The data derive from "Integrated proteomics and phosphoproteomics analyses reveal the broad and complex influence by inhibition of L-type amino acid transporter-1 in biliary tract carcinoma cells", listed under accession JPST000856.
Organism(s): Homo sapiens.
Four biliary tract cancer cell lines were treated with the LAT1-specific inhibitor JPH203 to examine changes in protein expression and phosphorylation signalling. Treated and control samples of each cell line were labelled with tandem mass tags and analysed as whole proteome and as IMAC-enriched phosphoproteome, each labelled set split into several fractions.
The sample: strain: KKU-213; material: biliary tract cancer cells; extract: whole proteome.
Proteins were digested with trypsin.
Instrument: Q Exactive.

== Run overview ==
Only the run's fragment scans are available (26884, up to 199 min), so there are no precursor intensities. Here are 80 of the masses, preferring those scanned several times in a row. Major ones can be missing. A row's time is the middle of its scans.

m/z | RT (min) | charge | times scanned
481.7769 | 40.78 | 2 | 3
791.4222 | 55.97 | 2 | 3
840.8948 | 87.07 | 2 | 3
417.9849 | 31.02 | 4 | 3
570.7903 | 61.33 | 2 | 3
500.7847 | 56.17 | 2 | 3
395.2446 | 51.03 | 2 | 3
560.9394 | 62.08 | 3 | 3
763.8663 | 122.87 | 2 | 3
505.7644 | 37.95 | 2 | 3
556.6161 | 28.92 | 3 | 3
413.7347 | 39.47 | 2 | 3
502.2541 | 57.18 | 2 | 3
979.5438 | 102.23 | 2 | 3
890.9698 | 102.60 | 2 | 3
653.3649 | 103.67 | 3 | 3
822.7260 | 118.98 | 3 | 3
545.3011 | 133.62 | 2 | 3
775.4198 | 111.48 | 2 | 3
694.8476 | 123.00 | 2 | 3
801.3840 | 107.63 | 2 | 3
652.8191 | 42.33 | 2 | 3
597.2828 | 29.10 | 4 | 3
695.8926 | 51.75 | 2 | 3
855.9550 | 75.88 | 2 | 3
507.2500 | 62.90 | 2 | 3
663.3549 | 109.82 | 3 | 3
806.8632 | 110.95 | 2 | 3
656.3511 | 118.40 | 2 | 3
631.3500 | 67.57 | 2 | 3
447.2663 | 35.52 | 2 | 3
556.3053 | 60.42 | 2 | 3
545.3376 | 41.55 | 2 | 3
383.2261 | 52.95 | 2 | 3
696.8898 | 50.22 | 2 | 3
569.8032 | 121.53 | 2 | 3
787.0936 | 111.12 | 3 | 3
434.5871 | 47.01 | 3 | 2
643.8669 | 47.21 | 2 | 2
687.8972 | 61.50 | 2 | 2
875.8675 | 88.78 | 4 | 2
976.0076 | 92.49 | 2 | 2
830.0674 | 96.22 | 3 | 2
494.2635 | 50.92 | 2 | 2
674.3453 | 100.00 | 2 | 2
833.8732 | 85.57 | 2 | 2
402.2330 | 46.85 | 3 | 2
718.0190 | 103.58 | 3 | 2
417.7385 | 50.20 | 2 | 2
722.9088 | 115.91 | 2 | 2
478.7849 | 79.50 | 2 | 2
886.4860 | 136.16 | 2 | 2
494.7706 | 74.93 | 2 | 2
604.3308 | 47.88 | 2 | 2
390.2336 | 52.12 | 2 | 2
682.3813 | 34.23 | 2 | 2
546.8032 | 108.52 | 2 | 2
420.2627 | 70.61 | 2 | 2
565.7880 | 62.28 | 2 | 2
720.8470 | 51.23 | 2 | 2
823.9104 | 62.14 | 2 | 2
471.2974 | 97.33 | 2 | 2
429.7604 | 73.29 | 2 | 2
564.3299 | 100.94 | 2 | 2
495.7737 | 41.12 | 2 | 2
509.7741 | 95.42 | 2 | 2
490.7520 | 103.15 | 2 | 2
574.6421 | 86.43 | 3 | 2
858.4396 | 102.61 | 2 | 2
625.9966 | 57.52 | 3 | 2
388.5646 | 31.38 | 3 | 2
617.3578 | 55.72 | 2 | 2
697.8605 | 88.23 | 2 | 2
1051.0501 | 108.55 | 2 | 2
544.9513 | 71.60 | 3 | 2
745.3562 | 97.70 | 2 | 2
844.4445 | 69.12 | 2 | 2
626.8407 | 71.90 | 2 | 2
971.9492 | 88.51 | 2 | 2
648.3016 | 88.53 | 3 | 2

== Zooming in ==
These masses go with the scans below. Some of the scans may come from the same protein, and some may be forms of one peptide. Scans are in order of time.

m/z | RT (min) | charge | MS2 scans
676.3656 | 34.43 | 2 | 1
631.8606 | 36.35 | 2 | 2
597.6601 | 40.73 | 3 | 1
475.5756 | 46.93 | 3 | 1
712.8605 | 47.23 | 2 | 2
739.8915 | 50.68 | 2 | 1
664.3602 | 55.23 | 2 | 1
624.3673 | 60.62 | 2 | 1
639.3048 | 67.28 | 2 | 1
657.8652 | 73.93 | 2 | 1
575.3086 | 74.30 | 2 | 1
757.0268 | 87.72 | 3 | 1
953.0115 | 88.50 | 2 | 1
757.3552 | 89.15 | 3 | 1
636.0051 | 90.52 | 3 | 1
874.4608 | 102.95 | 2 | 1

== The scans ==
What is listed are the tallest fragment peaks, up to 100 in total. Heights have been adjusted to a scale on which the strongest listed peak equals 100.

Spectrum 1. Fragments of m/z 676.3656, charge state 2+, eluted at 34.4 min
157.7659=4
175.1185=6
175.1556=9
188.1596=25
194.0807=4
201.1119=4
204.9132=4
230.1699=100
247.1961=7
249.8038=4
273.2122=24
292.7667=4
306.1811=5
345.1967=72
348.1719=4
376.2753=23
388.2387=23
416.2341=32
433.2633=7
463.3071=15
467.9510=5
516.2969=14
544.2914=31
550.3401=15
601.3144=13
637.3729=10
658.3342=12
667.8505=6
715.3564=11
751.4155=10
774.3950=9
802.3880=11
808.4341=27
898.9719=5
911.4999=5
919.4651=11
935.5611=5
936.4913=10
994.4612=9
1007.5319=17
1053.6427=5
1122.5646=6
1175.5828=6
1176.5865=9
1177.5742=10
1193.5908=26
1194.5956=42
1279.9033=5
Peak labels: 376.2753 [y1], 463.3071 [y2], 550.3401 [y3], 637.3729 [y4], 751.4155 [y6], 808.4341 [y7], 936.4913 [y8], 1007.5319 [y9], 345.1967 [b1], 416.2341 [b2], 544.2914 [b3], 601.3144 [b4], 658.3342 [b5], 715.3564 [b6], 802.3880 [b7], 919.4651 [y8-NH3], 388.2387 [a2], 516.2969 [a3], 774.3950 [a7], 667.8505 [p-NH3^2], 230.1699 [intact tag]
Peptide call: (+229.16)-DAQGGGSSSK(+229.16) - 99%
From: AT-rich interactive domain-containing protein 4B (ARID4B, Q4LE39)

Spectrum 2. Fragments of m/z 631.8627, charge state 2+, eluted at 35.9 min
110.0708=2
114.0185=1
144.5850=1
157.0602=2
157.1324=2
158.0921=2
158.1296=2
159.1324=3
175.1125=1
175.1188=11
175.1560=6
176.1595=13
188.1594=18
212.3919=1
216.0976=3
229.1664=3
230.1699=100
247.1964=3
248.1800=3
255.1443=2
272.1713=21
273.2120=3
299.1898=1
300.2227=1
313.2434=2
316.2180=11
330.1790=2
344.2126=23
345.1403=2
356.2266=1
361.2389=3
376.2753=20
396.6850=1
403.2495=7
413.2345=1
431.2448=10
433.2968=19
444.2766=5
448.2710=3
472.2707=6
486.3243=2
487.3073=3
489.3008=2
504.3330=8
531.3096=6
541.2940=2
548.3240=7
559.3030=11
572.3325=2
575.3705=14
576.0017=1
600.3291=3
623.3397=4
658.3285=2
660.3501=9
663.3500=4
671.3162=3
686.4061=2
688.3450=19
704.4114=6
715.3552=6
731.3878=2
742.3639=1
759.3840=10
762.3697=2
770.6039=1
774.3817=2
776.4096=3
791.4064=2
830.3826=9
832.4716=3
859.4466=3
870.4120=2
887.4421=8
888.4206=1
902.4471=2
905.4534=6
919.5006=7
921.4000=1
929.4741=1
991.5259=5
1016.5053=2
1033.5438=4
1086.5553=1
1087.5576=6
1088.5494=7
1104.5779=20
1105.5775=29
Peak labels: 376.2753 [y1], 504.3330 [y2], 575.3705 [y3], 704.4114 [y4], 832.4716 [y5], 919.5006 [y6], 344.2126 [b1], 431.2448 [b2], 559.3030 [b3], 688.3450 [b4], 759.3840 [b5], 887.4421 [b6], 486.3243 [y2-H2O], 487.3073 [y2-NH3], 686.4061 [y4-H2O], 413.2345 [b2-H2O], 541.2940 [b3-H2O], 671.3162 [b4-NH3], 870.4120 [b6-NH3], 316.2180 [a1], 403.2495 [a2], 531.3096 [a3], 660.3501 [a4], 731.3878 [a5], 859.4466 [a6], 623.3397 [p-NH3^2], 345.1403 [int(SQE)], 230.1699 [intact tag]
Peptide call: (+229.16)-NSQEAQK(+229.16) - 90%
From: Glomulin (GLMN, Q92990)
Likely also present: (+229.16)-NQQDDGK(+229.16) [z=2] - 433.2968 [y2], 472.2707 [b2], 548.3240 [y3], 600.3291 [b3], 663.3500 [y4], 715.3552 [b4], 791.4064 [y5], 830.3826 [b5]

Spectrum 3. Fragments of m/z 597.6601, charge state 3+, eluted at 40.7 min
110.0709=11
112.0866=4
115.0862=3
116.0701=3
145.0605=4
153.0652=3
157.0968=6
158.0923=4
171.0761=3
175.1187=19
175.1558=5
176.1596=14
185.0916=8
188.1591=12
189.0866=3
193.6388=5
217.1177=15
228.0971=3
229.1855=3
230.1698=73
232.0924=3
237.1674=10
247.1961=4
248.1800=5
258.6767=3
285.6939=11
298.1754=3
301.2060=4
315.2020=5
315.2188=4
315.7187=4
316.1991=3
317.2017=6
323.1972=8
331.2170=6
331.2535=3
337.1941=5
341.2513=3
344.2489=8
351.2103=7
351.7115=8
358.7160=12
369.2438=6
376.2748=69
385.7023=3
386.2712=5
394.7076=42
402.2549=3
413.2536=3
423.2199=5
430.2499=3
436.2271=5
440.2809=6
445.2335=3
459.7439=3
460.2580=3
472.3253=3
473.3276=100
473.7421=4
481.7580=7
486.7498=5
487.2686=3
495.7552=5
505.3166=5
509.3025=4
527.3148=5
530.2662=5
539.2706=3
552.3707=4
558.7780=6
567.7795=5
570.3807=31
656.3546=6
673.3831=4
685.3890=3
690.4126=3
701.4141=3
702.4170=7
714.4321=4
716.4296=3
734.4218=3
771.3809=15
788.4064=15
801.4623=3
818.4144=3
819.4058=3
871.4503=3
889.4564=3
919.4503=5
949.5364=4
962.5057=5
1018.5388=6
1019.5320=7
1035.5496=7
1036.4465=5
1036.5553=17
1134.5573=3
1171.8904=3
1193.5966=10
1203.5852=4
Peak labels: 376.2748 [y1], 473.3276 [y2], 237.1674 [y2^2], 570.3807 [y3], 285.6939 [y3^2], 714.4321 [y5], 801.4623 [y6], 386.2712 [b1], 193.6388 [b1^2], 673.3831 [b4], 337.1941 [b4^2], 788.4064 [b5], 394.7076 [b5^2], 889.4564 [b6], 445.2335 [b6^2], 495.7552 [b7^2], 539.2706 [b8^2], 1134.5573 [b9], 567.7795 [b9^2], 552.3707 [y3-H2O], 440.2809 [b2-NH3], 527.3148 [b3-NH3], 656.3546 [b4-NH3], 771.3809 [b5-NH3], 385.7023 [b5-H2O^2], 871.4503 [b6-H2O], 436.2271 [b6-H2O^2], 486.7498 [b7-H2O^2], 530.2662 [b8-H2O^2], 558.7780 [b9-H2O^2], 1203.5852 [b10-H2O], 145.0605 [int(SG)], 157.0968 [int(SP-CO)], 171.0761 [int(TS-H2O)], 185.0916 [int(SP)], 189.0866 [int(TS)], 232.0924 [int(SGS)], 112.0866 [R-NH3 immonium], 230.1698 [intact tag]
Peptide call: (+229.16)-RASEDTTSGSPPK(+229.16) - 99%
From: Apoptosis inhibitor 5 (API5, Q9BZZ5)

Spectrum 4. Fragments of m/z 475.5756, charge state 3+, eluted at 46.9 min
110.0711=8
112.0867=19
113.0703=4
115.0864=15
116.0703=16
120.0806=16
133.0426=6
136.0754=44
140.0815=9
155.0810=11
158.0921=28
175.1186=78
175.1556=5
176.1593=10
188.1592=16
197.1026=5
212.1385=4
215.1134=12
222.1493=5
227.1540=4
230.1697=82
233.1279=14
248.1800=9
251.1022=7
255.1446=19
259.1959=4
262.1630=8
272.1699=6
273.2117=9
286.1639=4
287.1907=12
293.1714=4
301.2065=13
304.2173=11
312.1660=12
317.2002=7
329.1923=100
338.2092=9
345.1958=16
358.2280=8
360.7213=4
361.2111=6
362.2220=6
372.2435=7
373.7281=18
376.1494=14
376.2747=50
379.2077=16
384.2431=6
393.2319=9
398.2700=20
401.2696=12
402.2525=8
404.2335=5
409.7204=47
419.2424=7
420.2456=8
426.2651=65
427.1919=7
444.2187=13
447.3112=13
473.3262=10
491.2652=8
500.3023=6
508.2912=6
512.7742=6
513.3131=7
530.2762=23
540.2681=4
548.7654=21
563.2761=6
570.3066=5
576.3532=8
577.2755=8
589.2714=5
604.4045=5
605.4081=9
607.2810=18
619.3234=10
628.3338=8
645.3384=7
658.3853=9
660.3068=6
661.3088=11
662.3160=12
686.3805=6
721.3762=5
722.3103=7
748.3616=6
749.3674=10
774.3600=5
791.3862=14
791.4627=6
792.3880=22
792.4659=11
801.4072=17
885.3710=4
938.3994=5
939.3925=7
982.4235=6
Peak labels: 175.1186 [y1], 272.1699 [y2], 329.1923 [y3], 444.2187 [y4], 607.2810 [y5], 722.3103 [y6], 885.3710 [y7], 982.4235 [y8], 287.1907 [b1], 222.1493 [b2^2], 409.7204 [b5^2], 548.7654 [b7^2], 577.2755 [b8^2], 158.0921 [y1-NH3], 255.1446 [y2-NH3], 312.1660 [y3-NH3], 427.1919 [y4-NH3], 426.2651 [b2-NH3], 262.1630 [b3-NH3^2], 686.3805 [b4-NH3], 801.4072 [b5-NH3], 259.1959 [a1], 376.1494 [int(PYD)], 112.0867 [R-NH3 immonium], 136.0754 [Y immonium], 230.1697 [intact tag]
Peptide call: (+229.16)-GRPYDYN(+0.98)GPR - 99%
From: Protein disulfide-isomerase A4 (PDIA4, P13667)

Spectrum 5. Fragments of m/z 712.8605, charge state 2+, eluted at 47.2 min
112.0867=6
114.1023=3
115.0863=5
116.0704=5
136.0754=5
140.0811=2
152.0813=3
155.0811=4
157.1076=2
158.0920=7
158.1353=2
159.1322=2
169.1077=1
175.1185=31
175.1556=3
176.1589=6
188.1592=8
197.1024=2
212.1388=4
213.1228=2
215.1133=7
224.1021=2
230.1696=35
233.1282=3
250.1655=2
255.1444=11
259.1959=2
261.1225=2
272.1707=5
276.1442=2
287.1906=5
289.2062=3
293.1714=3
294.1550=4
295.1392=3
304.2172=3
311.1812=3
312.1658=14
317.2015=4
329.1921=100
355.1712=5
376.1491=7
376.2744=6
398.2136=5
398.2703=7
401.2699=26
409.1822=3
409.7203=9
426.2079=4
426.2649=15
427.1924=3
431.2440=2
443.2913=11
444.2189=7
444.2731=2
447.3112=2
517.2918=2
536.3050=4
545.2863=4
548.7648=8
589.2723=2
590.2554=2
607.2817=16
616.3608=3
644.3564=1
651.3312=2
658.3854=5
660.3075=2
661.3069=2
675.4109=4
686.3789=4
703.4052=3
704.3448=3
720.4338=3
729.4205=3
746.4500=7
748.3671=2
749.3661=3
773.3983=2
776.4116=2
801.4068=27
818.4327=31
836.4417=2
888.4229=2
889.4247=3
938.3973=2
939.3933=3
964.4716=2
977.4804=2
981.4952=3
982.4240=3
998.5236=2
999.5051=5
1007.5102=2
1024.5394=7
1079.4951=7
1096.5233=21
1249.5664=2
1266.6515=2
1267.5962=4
Same neutral mass as scan 4, in a different charge state and at about the same time. Recurring here: that scan's b5^2, b7^2, y1, y2, y3, y4, y5 and y8.
Peak labels: 175.1185 [y1], 272.1707 [y2], 329.1921 [y3], 444.2189 [y4], 607.2817 [y5], 982.4240 [y8], 287.1906 [b1], 443.2913 [b2], 703.4052 [b4], 818.4327 [b5], 409.7203 [b5^2], 981.4952 [b6], 1096.5233 [b7], 548.7648 [b7^2], 157.1076 [y1-H2O], 158.0920 [y1-NH3], 255.1444 [y2-NH3], 311.1812 [y3-H2O], 312.1658 [y3-NH3], 426.2079 [y4-H2O], 427.1924 [y4-NH3], 590.2554 [y5-NH3], 426.2649 [b2-NH3], 686.3789 [b4-NH3], 801.4068 [b5-NH3], 964.4716 [b6-NH3], 1079.4951 [b7-NH3], 259.1959 [a1], 675.4109 [a4], 704.3448 [p-NH3^2], 155.0811 [int(GP)], 233.1282 [int(PY-CO)], 261.1225 [int(PY)], 376.1491 [int(PYD)], 112.0867 [R-NH3 immonium], 136.0754 [Y immonium], 230.1696 [intact tag]
Peptide call: (+229.16)-GRPYDYN(+0.98)GPR - 99%
From: Protein disulfide-isomerase A4 (PDIA4, P13667)

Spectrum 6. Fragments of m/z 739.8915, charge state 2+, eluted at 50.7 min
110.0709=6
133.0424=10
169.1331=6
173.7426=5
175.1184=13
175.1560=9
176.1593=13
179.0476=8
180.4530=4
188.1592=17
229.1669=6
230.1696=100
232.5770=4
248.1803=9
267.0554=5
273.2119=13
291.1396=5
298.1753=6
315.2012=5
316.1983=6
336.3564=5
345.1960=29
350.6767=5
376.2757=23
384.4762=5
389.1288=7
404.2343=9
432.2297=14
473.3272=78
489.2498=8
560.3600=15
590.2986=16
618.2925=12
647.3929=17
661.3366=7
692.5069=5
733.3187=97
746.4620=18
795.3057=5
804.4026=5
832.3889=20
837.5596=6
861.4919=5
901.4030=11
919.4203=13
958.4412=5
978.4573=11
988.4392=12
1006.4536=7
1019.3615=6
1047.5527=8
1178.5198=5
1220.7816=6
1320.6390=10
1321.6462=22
Peak labels: 376.2757 [y1], 473.3272 [y2], 560.3600 [y3], 647.3929 [y4], 746.4620 [y5], 861.4919 [y6], 1047.5527 [y8], 345.1960 [b1], 432.2297 [b2], 489.2498 [b3], 618.2925 [b4], 733.3187 [b5], 832.3889 [b6], 919.4203 [b7], 1006.4536 [b8], 901.4030 [b7-H2O], 988.4392 [b8-H2O], 404.2343 [a2], 590.2986 [a4], 978.4573 [a8], 389.1288 [int(SGED)], 230.1696 [intact tag]
Peptide call: (+229.16)-DSGEDVSSPK(+229.16) - 99%
From: von Willebrand factor A domain-containing protein 8 (VWA8, A3KMH1)

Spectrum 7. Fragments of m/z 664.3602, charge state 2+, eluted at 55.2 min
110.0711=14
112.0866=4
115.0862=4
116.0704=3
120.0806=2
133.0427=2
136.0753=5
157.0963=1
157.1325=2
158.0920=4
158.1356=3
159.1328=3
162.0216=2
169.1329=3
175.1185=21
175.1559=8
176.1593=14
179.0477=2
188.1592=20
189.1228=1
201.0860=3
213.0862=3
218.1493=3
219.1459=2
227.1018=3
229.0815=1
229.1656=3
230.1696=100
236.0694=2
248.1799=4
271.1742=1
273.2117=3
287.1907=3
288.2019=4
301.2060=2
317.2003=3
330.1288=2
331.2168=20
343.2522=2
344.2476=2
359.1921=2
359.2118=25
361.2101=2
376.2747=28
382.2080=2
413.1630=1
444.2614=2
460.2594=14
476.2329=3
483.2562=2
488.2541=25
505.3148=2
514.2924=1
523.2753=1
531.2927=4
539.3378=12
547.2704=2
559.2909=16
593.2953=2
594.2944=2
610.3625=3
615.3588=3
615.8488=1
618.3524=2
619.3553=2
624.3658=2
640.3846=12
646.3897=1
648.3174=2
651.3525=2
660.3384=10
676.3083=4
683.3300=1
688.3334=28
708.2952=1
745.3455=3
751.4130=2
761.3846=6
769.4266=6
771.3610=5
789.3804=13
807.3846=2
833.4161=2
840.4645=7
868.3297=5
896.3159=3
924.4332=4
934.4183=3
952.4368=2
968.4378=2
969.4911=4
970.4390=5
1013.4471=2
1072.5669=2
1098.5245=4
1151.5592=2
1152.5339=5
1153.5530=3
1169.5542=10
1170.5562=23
Peak labels: 376.2747 [y1], 539.3378 [y2], 640.3846 [y3], 769.4266 [y4], 840.4645 [y5], 359.2118 [b1], 488.2541 [b2], 559.2909 [b3], 688.3334 [b4], 789.3804 [b5], 952.4368 [b6], 751.4130 [y4-H2O], 331.2168 [a1], 460.2594 [a2], 531.2927 [a3], 660.3384 [a4], 761.3846 [a5], 330.1288 [int(EAE)], 136.0753 [Y immonium], 230.1696 [intact tag]
Peptide call: (+229.16)-EEAETYK(+229.16) - 99%
From: von Willebrand factor A domain-containing protein 8 (VWA8, A3KMH1)

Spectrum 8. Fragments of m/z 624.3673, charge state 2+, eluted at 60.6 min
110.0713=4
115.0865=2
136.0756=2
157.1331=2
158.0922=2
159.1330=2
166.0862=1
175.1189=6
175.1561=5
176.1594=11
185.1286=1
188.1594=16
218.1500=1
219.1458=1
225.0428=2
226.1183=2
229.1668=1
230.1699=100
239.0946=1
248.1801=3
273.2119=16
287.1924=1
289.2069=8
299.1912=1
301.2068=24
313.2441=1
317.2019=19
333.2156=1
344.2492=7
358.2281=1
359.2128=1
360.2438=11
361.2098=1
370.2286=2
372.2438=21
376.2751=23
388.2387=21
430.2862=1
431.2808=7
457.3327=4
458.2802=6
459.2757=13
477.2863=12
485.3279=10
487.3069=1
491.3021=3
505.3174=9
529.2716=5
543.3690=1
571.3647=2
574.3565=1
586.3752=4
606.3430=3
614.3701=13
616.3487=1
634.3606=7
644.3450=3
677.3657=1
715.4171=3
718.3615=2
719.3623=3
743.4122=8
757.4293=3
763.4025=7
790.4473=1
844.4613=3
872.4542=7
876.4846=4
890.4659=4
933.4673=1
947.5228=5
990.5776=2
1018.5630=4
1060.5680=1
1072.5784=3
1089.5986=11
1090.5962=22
Peak labels: 376.2751 [y1], 505.3174 [y2], 634.3606 [y3], 763.4025 [y4], 876.4846 [y5], 947.5228 [y6], 301.2068 [b1], 372.2438 [b2], 485.3279 [b3], 614.3701 [b4], 743.4122 [b5], 872.4542 [b6], 487.3069 [y2-H2O], 616.3487 [y3-H2O], 273.2119 [a1], 344.2492 [a2], 457.3327 [a3], 586.3752 [a4], 715.4171 [a5], 844.4613 [a6], 230.1699 [intact tag]
Peptide call: (+229.16)-AALEEEK(+229.16) - 99%
From: NF-X1-type zinc finger protein NFXL1 (NFXL1, Q6ZNB6)

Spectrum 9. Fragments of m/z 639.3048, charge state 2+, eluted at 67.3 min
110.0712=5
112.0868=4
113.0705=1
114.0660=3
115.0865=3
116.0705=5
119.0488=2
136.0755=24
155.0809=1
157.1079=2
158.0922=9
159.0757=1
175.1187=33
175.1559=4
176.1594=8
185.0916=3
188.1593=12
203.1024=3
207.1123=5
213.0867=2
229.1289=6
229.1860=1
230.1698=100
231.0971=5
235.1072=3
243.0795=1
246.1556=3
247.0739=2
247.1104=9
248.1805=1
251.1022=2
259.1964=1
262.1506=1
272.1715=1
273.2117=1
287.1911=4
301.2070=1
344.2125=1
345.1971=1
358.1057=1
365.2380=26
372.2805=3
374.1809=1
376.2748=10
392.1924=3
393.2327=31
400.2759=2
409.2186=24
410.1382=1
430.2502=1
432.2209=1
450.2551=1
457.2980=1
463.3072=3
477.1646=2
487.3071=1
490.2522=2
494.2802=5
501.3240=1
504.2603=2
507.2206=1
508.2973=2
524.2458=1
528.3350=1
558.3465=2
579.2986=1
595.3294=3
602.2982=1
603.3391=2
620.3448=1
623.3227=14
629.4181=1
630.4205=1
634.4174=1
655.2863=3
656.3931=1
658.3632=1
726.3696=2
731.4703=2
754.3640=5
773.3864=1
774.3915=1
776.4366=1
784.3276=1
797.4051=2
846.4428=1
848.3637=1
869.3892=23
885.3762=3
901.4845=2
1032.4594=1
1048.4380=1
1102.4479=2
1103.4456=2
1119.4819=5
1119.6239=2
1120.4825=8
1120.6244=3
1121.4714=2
Peak labels: 175.1187 [y1], 246.1556 [y2], 409.2186 [y3], 524.2458 [y4], 655.2863 [y5], 784.3276 [y6], 885.3762 [y7], 393.2327 [b1], 494.2802 [b2], 623.3227 [b3], 754.3640 [b4], 869.3892 [b5], 1032.4594 [b6], 157.1079 [y1-H2O], 158.0922 [y1-NH3], 229.1289 [y2-NH3], 392.1924 [y3-NH3], 507.2206 [y4-NH3], 365.2380 [a1], 595.3294 [a3], 726.3696 [a4], 203.1024 [int(TE-CO)], 207.1123 [int(YA-CO)], 213.0867 [int(TE-H2O)], 231.0971 [int(TE)], 235.1072 [int(YA)], 247.0739 [int(MD)], 410.1382 [int(MDY)], 477.1646 [int(TEMD)], 112.0868 [R-NH3 immonium], 136.0755 [Y immonium], 230.1698 [intact tag]
Peptide call: (+229.16)-YTEMDYAR - 99%
From: mRNA turnover protein 4 homolog (MRTO4, Q9UKD2)

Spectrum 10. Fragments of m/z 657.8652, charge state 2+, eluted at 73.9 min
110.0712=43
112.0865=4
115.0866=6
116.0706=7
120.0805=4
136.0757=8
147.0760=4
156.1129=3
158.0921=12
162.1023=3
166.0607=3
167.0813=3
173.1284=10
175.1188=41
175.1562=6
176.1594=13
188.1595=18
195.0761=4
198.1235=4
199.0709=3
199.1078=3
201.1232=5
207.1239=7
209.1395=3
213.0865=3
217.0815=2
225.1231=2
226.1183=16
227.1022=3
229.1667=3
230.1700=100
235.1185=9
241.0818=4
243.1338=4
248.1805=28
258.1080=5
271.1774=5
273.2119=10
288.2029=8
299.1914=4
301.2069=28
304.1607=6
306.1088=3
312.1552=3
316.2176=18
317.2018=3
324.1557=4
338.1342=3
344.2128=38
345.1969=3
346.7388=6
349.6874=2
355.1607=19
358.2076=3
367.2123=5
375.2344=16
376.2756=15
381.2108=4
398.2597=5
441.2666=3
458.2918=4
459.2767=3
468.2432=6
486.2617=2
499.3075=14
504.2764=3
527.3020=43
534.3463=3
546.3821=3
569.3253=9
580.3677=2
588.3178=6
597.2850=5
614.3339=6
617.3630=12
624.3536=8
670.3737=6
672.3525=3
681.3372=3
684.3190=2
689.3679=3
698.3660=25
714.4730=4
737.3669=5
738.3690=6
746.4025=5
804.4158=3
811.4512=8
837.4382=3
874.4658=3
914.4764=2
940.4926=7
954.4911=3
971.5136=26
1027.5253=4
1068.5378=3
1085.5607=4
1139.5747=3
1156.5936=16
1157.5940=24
Peak labels: 175.1188 [y1], 288.2029 [y2], 375.2344 [y3], 504.2764 [y4], 617.3630 [y5], 746.4025 [y6], 874.4658 [y7], 971.5136 [y8], 486.2617 [y8^2], 344.2128 [b1], 441.2666 [b2], 569.3253 [b3], 698.3660 [b4], 811.4512 [b5], 940.4926 [b6], 1027.5253 [b7], 158.0921 [y1-NH3], 271.1774 [y2-NH3], 358.2076 [y3-NH3], 954.4911 [y8-NH3], 681.3372 [b4-NH3], 316.2176 [a1], 670.3737 [a4], 355.1607 [int(PQE)], 468.2432 [int(PQEL)], 597.2850 [int(PQELE)], 684.3190 [int(PQELES)], 112.0865 [R-NH3 immonium], 230.1700 [intact tag]
Peptide call: (+229.16)-NPQELESIR - 99%
From: Protein fem-1 homolog B (FEM1B, Q9UK73)

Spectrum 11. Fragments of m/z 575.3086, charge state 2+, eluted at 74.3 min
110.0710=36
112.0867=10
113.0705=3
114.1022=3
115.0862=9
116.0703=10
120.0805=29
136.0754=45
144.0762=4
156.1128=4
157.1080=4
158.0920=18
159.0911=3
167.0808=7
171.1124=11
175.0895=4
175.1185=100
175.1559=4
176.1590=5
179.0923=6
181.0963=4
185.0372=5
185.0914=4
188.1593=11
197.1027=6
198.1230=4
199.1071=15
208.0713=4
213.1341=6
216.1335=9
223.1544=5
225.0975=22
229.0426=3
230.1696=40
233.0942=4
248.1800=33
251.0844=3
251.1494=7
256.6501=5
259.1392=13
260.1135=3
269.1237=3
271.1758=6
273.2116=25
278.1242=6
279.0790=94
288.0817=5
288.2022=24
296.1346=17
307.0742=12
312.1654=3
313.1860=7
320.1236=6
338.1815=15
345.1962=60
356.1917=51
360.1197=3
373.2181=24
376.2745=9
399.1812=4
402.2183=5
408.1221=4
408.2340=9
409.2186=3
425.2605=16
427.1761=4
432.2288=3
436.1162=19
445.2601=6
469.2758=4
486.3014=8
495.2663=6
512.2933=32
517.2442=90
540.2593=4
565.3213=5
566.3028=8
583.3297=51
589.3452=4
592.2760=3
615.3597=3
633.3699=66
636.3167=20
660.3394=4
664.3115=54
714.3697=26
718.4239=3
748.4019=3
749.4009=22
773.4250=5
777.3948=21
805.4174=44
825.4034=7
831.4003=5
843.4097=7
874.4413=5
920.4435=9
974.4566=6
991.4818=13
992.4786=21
Peak labels: 175.1185 [y1], 373.2181 [y3], 486.3014 [y4], 633.3699 [y5], 748.4019 [y6], 805.4174 [y7], 345.1962 [b1], 402.2183 [b2], 517.2442 [b3], 664.3115 [b4], 777.3948 [b5], 874.4413 [b6], 157.1080 [y1-H2O], 158.0920 [y1-NH3], 259.1392 [y2-NH3], 356.1917 [y3-NH3], 469.2758 [y4-NH3], 615.3597 [y5-H2O], 636.3167 [a4], 749.4009 [a5], 566.3028 [p-H2O^2], 320.1236 [int(GDF)], 112.0867 [R-NH3 immonium], 120.0805 [F immonium], 230.1696 [intact tag]
Peptide call: (+229.16)-N(+0.98)GDFLPTR - 99%
From: Putative PIP5K1A and PSMD4-like protein (PIPSL, A2A3N6) (or a close relative)

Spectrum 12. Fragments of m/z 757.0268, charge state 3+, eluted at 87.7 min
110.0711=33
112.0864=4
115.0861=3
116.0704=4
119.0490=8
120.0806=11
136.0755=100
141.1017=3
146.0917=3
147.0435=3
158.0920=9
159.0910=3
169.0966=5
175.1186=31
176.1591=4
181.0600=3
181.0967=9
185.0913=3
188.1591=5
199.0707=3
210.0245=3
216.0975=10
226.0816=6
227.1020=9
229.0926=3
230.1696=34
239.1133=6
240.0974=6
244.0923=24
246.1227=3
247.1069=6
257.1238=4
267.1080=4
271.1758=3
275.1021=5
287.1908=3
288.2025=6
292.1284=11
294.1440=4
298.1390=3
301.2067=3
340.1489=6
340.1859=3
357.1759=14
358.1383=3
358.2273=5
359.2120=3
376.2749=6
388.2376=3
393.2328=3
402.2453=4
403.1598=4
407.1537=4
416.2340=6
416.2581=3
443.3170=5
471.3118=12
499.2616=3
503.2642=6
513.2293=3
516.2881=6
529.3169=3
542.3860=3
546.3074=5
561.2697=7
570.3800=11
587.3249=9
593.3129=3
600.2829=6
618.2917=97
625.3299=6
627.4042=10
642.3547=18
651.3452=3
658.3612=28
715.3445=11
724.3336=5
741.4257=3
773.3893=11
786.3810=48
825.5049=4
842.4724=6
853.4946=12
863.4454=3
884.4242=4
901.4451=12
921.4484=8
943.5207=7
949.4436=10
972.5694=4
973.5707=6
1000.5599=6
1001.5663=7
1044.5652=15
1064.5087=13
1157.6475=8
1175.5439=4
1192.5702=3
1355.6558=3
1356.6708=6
Peak labels: 175.1186 [y1], 288.2025 [y2], 402.2453 [y3], 516.2881 [y4], 587.3249 [y5], 658.3612 [y6], 773.3893 [y7], 901.4451 [y8], 1064.5087 [y9], 1192.5702 [y10], 287.1908 [b1], 416.2340 [b2], 503.2642 [b3], 618.2917 [b4], 715.3445 [b5], 786.3810 [b6], 949.4436 [b7], 158.0920 [y1-NH3], 271.1758 [y2-NH3], 499.2616 [y4-NH3], 884.4242 [y8-NH3], 1175.5439 [y10-NH3], 600.2829 [b4-H2O], 388.2376 [a2], 921.4484 [a7], 141.1017 [int(PA-CO)], 169.0966 [int(PA)], 216.0975 [int(QD-CO)], 229.0926 [int(NN)], 244.0923 [int(QD)], 257.1238 [int(QQ)], 292.1284 [int(YQ)], 407.1537 [int(YQD)], 112.0864 [R-NH3 immonium], 136.0755 [Y immonium], 230.1696 [intact tag]
Peptide call: (+229.16)-GESDPAYQQYQDAANNLR - 99%
From: Protein disulfide-isomerase A4 (PDIA4, P13667)

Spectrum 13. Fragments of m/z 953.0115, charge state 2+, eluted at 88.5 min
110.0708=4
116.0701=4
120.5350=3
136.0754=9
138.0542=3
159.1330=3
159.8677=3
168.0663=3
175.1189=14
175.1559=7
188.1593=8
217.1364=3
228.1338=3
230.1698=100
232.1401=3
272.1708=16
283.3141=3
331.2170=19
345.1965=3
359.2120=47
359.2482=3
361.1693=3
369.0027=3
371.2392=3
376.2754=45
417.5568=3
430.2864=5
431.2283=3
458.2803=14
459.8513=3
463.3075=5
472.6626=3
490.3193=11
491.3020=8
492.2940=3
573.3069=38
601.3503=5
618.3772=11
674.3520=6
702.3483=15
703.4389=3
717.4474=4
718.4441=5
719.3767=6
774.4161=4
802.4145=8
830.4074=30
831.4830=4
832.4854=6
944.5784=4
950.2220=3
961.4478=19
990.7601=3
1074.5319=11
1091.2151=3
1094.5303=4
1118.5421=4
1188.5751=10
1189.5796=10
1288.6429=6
Peak labels: 376.2754 [y1], 490.3193 [y2], 618.3772 [y3], 717.4474 [y4], 831.4830 [y5], 944.5784 [y6], 359.2120 [b1], 458.2803 [b2], 573.3069 [b3], 702.3483 [b4], 830.4074 [b5], 961.4478 [b6], 1074.5319 [b7], 1188.5751 [b8], 359.2482 [y1-NH3], 601.3503 [y3-NH3], 331.2170 [a1], 430.2864 [a2], 674.3520 [a4], 802.4145 [a5], 228.1338 [int(LN)], 230.1698 [intact tag], 1189.5796 [b8 M+1]
Peptide call: (+229.16)-EVDEQMLNVQNK(+229.16) - 99%
From: Tubulin beta-4B chain (TUBB4B, P68371) (or a close relative)

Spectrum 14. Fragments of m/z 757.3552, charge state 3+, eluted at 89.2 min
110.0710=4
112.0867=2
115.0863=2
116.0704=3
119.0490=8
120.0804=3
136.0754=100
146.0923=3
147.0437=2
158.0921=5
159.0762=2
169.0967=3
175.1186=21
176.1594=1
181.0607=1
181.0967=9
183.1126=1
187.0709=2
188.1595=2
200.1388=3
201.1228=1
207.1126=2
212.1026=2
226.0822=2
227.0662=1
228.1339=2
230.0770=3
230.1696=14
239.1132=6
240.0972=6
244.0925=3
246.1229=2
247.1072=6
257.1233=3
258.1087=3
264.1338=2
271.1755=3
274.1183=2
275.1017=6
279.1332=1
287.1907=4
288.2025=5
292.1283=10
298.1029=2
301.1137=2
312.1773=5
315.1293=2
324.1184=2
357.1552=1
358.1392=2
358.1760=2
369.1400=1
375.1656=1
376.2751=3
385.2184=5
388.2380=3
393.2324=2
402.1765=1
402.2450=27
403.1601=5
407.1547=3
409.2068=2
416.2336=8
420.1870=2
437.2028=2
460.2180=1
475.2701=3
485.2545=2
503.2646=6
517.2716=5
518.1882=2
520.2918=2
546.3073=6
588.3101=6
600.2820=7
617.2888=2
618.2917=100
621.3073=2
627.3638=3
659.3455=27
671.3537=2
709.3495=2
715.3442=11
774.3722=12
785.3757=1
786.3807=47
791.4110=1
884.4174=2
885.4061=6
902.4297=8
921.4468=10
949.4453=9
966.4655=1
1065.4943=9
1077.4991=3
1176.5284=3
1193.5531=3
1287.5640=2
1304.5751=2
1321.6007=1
Against scan 12, this peptide measures about 0.99 Da heavier. Shared peaks include that scan's b3, b4, b5, b6, b7, y1, y2 and y3. Moved by the same mass: scan 12's y4 to 517.2716, y5 to 588.3101, y6 to 659.3455, y7 to 774.3722, y8 to 902.4297.
Peak labels: 175.1186 [y1], 288.2025 [y2], 402.2450 [y3], 517.2716 [y4], 588.3101 [y5], 659.3455 [y6], 774.3722 [y7], 902.4297 [y8], 1065.4943 [y9], 1193.5531 [y10], 1321.6007 [y11], 287.1907 [b1], 416.2336 [b2], 503.2646 [b3], 618.2917 [b4], 715.3442 [b5], 786.3807 [b6], 949.4453 [b7], 1077.4991 [b8], 158.0921 [y1-NH3], 271.1755 [y2-NH3], 385.2184 [y3-NH3], 885.4061 [y8-NH3], 1176.5284 [y10-NH3], 1304.5751 [y11-NH3], 485.2545 [b3-H2O], 600.2820 [b4-H2O], 388.2380 [a2], 475.2701 [a3], 921.4468 [a7], 159.0762 [int(DA-CO)], 169.0967 [int(PA)], 187.0709 [int(DA)], 200.1388 [int(NL-CO)], 228.1339 [int(NL)], 230.0770 [int(N(+0.98)N)], 244.0925 [int(QD)], 257.1233 [int(QQ)], 258.1087 [int(DAA)], 264.1338 [int(YQ-CO)], 292.1283 [int(YQ)], 301.1137 [int(AN(+0.98)N)], 315.1293 [int(QDA)], 407.1547 [int(YQD)], 420.1870 [int(YQQ)], 460.2180 [int(PAYQ)], 112.0867 [R-NH3 immonium], 136.0754 [Y immonium], 230.1696 [intact tag]
Peptide call: (+229.16)-GESDPAYQQYQDAAN(+0.98)NLR - 99%
From: Protein disulfide-isomerase A4 (PDIA4, P13667)

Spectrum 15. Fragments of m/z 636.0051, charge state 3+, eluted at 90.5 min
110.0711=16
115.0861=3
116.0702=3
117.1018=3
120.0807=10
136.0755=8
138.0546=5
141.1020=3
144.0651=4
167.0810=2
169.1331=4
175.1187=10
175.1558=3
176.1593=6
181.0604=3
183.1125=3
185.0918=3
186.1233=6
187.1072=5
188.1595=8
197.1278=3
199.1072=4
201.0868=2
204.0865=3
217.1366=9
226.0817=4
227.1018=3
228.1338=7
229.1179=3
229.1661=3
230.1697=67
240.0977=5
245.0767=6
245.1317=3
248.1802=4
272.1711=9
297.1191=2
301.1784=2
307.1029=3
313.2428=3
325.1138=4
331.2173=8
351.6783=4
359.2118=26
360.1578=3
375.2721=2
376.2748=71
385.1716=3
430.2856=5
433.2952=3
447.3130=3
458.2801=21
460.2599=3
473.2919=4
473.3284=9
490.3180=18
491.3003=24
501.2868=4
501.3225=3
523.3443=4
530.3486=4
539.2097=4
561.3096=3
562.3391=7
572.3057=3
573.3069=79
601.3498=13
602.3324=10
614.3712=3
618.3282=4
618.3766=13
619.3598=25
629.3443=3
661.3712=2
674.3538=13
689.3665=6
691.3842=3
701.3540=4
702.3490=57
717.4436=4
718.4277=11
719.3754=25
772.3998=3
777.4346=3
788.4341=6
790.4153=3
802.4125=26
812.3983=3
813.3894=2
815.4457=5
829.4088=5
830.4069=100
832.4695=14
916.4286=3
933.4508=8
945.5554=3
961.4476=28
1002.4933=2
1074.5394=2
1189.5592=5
Against scan 13, the neutral mass is about 0.99 Da heavier. The peaks in common include scan 13's b1, b2, b3, b4, b5, b6, b7 and y1. Moved by the same mass: that scan's y2 to 491.3003, y3 to 619.3598, y4 to 718.4277, y5 to 832.4695, y6 to 945.5554.
Peak labels: 376.2748 [y1], 491.3003 [y2], 619.3598 [y3], 718.4277 [y4], 832.4695 [y5], 945.5554 [y6], 359.2118 [b1], 458.2801 [b2], 573.3069 [b3], 702.3490 [b4], 830.4069 [b5], 961.4476 [b6], 1074.5394 [b7], 473.2919 [y2-H2O], 601.3498 [y3-H2O], 602.3324 [y3-NH3], 815.4457 [y5-NH3], 812.3983 [b5-H2O], 331.2173 [a1], 430.2856 [a2], 674.3538 [a4], 802.4125 [a5], 933.4508 [a6], 217.1366 [int(ML-CO)], 228.1338 [int(LN)], 245.0767 [int(DE)], 245.1317 [int(ML)], 230.1697 [intact tag]
Peptide call: (+229.16)-EVDEQMLNVQN(+0.98)K(+229.16) - 60% / (+229.16)-EVDEQMLN(+0.98)VQNK(+229.16) - 25% / (+229.16)-EVDEQMLNVQ(+0.98)NK(+229.16) - 10%
Same sequence; the site is what is uncertain.
From: Tubulin beta-4B chain (TUBB4B, P68371) (or a close relative)

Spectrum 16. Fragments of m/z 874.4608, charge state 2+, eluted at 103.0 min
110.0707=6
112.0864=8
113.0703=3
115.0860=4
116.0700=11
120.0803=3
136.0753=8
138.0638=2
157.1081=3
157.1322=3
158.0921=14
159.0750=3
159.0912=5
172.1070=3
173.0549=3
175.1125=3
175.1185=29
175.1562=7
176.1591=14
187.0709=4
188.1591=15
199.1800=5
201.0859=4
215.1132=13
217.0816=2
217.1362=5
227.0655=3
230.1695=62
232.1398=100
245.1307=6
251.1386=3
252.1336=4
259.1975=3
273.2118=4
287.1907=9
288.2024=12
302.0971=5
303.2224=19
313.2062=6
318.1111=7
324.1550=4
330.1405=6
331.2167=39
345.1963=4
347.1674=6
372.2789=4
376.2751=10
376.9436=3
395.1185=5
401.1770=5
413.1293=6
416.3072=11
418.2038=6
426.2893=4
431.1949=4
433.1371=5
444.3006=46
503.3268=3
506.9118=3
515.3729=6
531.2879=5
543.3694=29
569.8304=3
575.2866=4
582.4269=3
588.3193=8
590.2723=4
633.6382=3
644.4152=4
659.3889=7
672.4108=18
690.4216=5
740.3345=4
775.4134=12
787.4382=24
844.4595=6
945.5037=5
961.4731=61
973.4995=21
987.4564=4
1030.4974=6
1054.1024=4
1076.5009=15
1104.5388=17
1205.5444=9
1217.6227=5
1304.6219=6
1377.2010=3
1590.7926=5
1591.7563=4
Peak labels: 175.1185 [y1], 232.1398 [y2], 347.1674 [y3], 418.2038 [y4], 531.2879 [y5], 775.4134 [y7], 961.4731 [y9], 1076.5009 [y10], 1205.5444 [y11], 1304.6219 [y12], 331.2167 [b1], 444.3006 [b2], 543.3694 [b3], 672.4108 [b4], 787.4382 [b5], 844.4595 [b6], 973.4995 [b7], 1104.5388 [b8], 1217.6227 [b9], 157.1081 [y1-H2O], 158.0921 [y1-NH3], 215.1132 [y2-NH3], 330.1405 [y3-NH3], 401.1770 [y4-NH3], 426.2893 [b2-H2O], 303.2224 [a1], 416.3072 [a2], 515.3729 [a3], 644.4152 [a4], 945.5037 [a7], 159.0750 [int(GE-CO)], 173.0549 [int(N(+0.98)G)], 187.0709 [int(GE)], 217.1362 [int(MI-CO)], 245.1307 [int(MI)], 302.0971 [int(EN(+0.98)G)], 318.1111 [int(GEM)], 431.1949 [int(GEMI)], 433.1371 [int(N(+0.98)GEM)], 112.0864 [R-NH3 immonium], 230.1695 [intact tag]
Peptide call: (+229.16)-TLVEN(+0.98)GEMILADGR - 99%
From: von Willebrand factor A domain-containing protein 8 (VWA8, A3KMH1)

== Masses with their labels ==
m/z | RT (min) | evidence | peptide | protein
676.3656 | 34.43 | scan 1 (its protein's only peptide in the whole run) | (+229.16)-DAQGGGSSSK(+229.16) | ARID4B (rests on one peptide)
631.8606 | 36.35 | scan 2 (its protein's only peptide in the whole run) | (+229.16)-NSQEAQK(+229.16) | GLMN (rests on one peptide)
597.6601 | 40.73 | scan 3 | (+229.16)-RASEDTTSGSPPK(+229.16) | API5
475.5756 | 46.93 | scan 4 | (+229.16)-GRPYDYN(+0.98)GPR | PDIA4
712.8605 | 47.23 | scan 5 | (+229.16)-GRPYDYN(+0.98)GPR | PDIA4
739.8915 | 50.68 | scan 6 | (+229.16)-DSGEDVSSPK(+229.16) | VWA8
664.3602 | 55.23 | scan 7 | (+229.16)-EEAETYK(+229.16) | VWA8
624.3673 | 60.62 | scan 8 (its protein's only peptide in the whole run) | (+229.16)-AALEEEK(+229.16) | NFXL1 (rests on one peptide)
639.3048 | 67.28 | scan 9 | (+229.16)-YTEMDYAR | MRTO4
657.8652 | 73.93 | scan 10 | (+229.16)-NPQELESIR | FEM1B
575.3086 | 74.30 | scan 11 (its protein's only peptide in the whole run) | (+229.16)-N(+0.98)GDFLPTR | PIPSL (or a close relative) (rests on one peptide)
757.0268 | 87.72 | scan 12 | (+229.16)-GESDPAYQQYQDAANNLR | PDIA4
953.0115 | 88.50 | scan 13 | (+229.16)-EVDEQMLNVQNK(+229.16) | TUBB4B (or a close relative)
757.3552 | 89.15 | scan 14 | (+229.16)-GESDPAYQQYQDAAN(+0.98)NLR | PDIA4
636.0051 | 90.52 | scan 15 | (+229.16)-EVDEQMLNVQN(+0.98)K(+229.16) (site uncertain) | TUBB4B (or a close relative)
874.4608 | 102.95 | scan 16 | (+229.16)-TLVEN(+0.98)GEMILADGR | VWA8

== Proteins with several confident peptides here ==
- Scans 4, 5, 12 and 14: 2 peptides of Protein disulfide-isomerase A4 (PDIA4, P13667). These scans cover residues 261-270 and 314-331 of its 645 residues.
- Scans 6, 7 and 16: 3 peptides of von Willebrand factor A domain-containing protein 8 (VWA8, A3KMH1). These scans cover residues 862-875, 1223-1229 and 1543-1552 of its 1905 residues.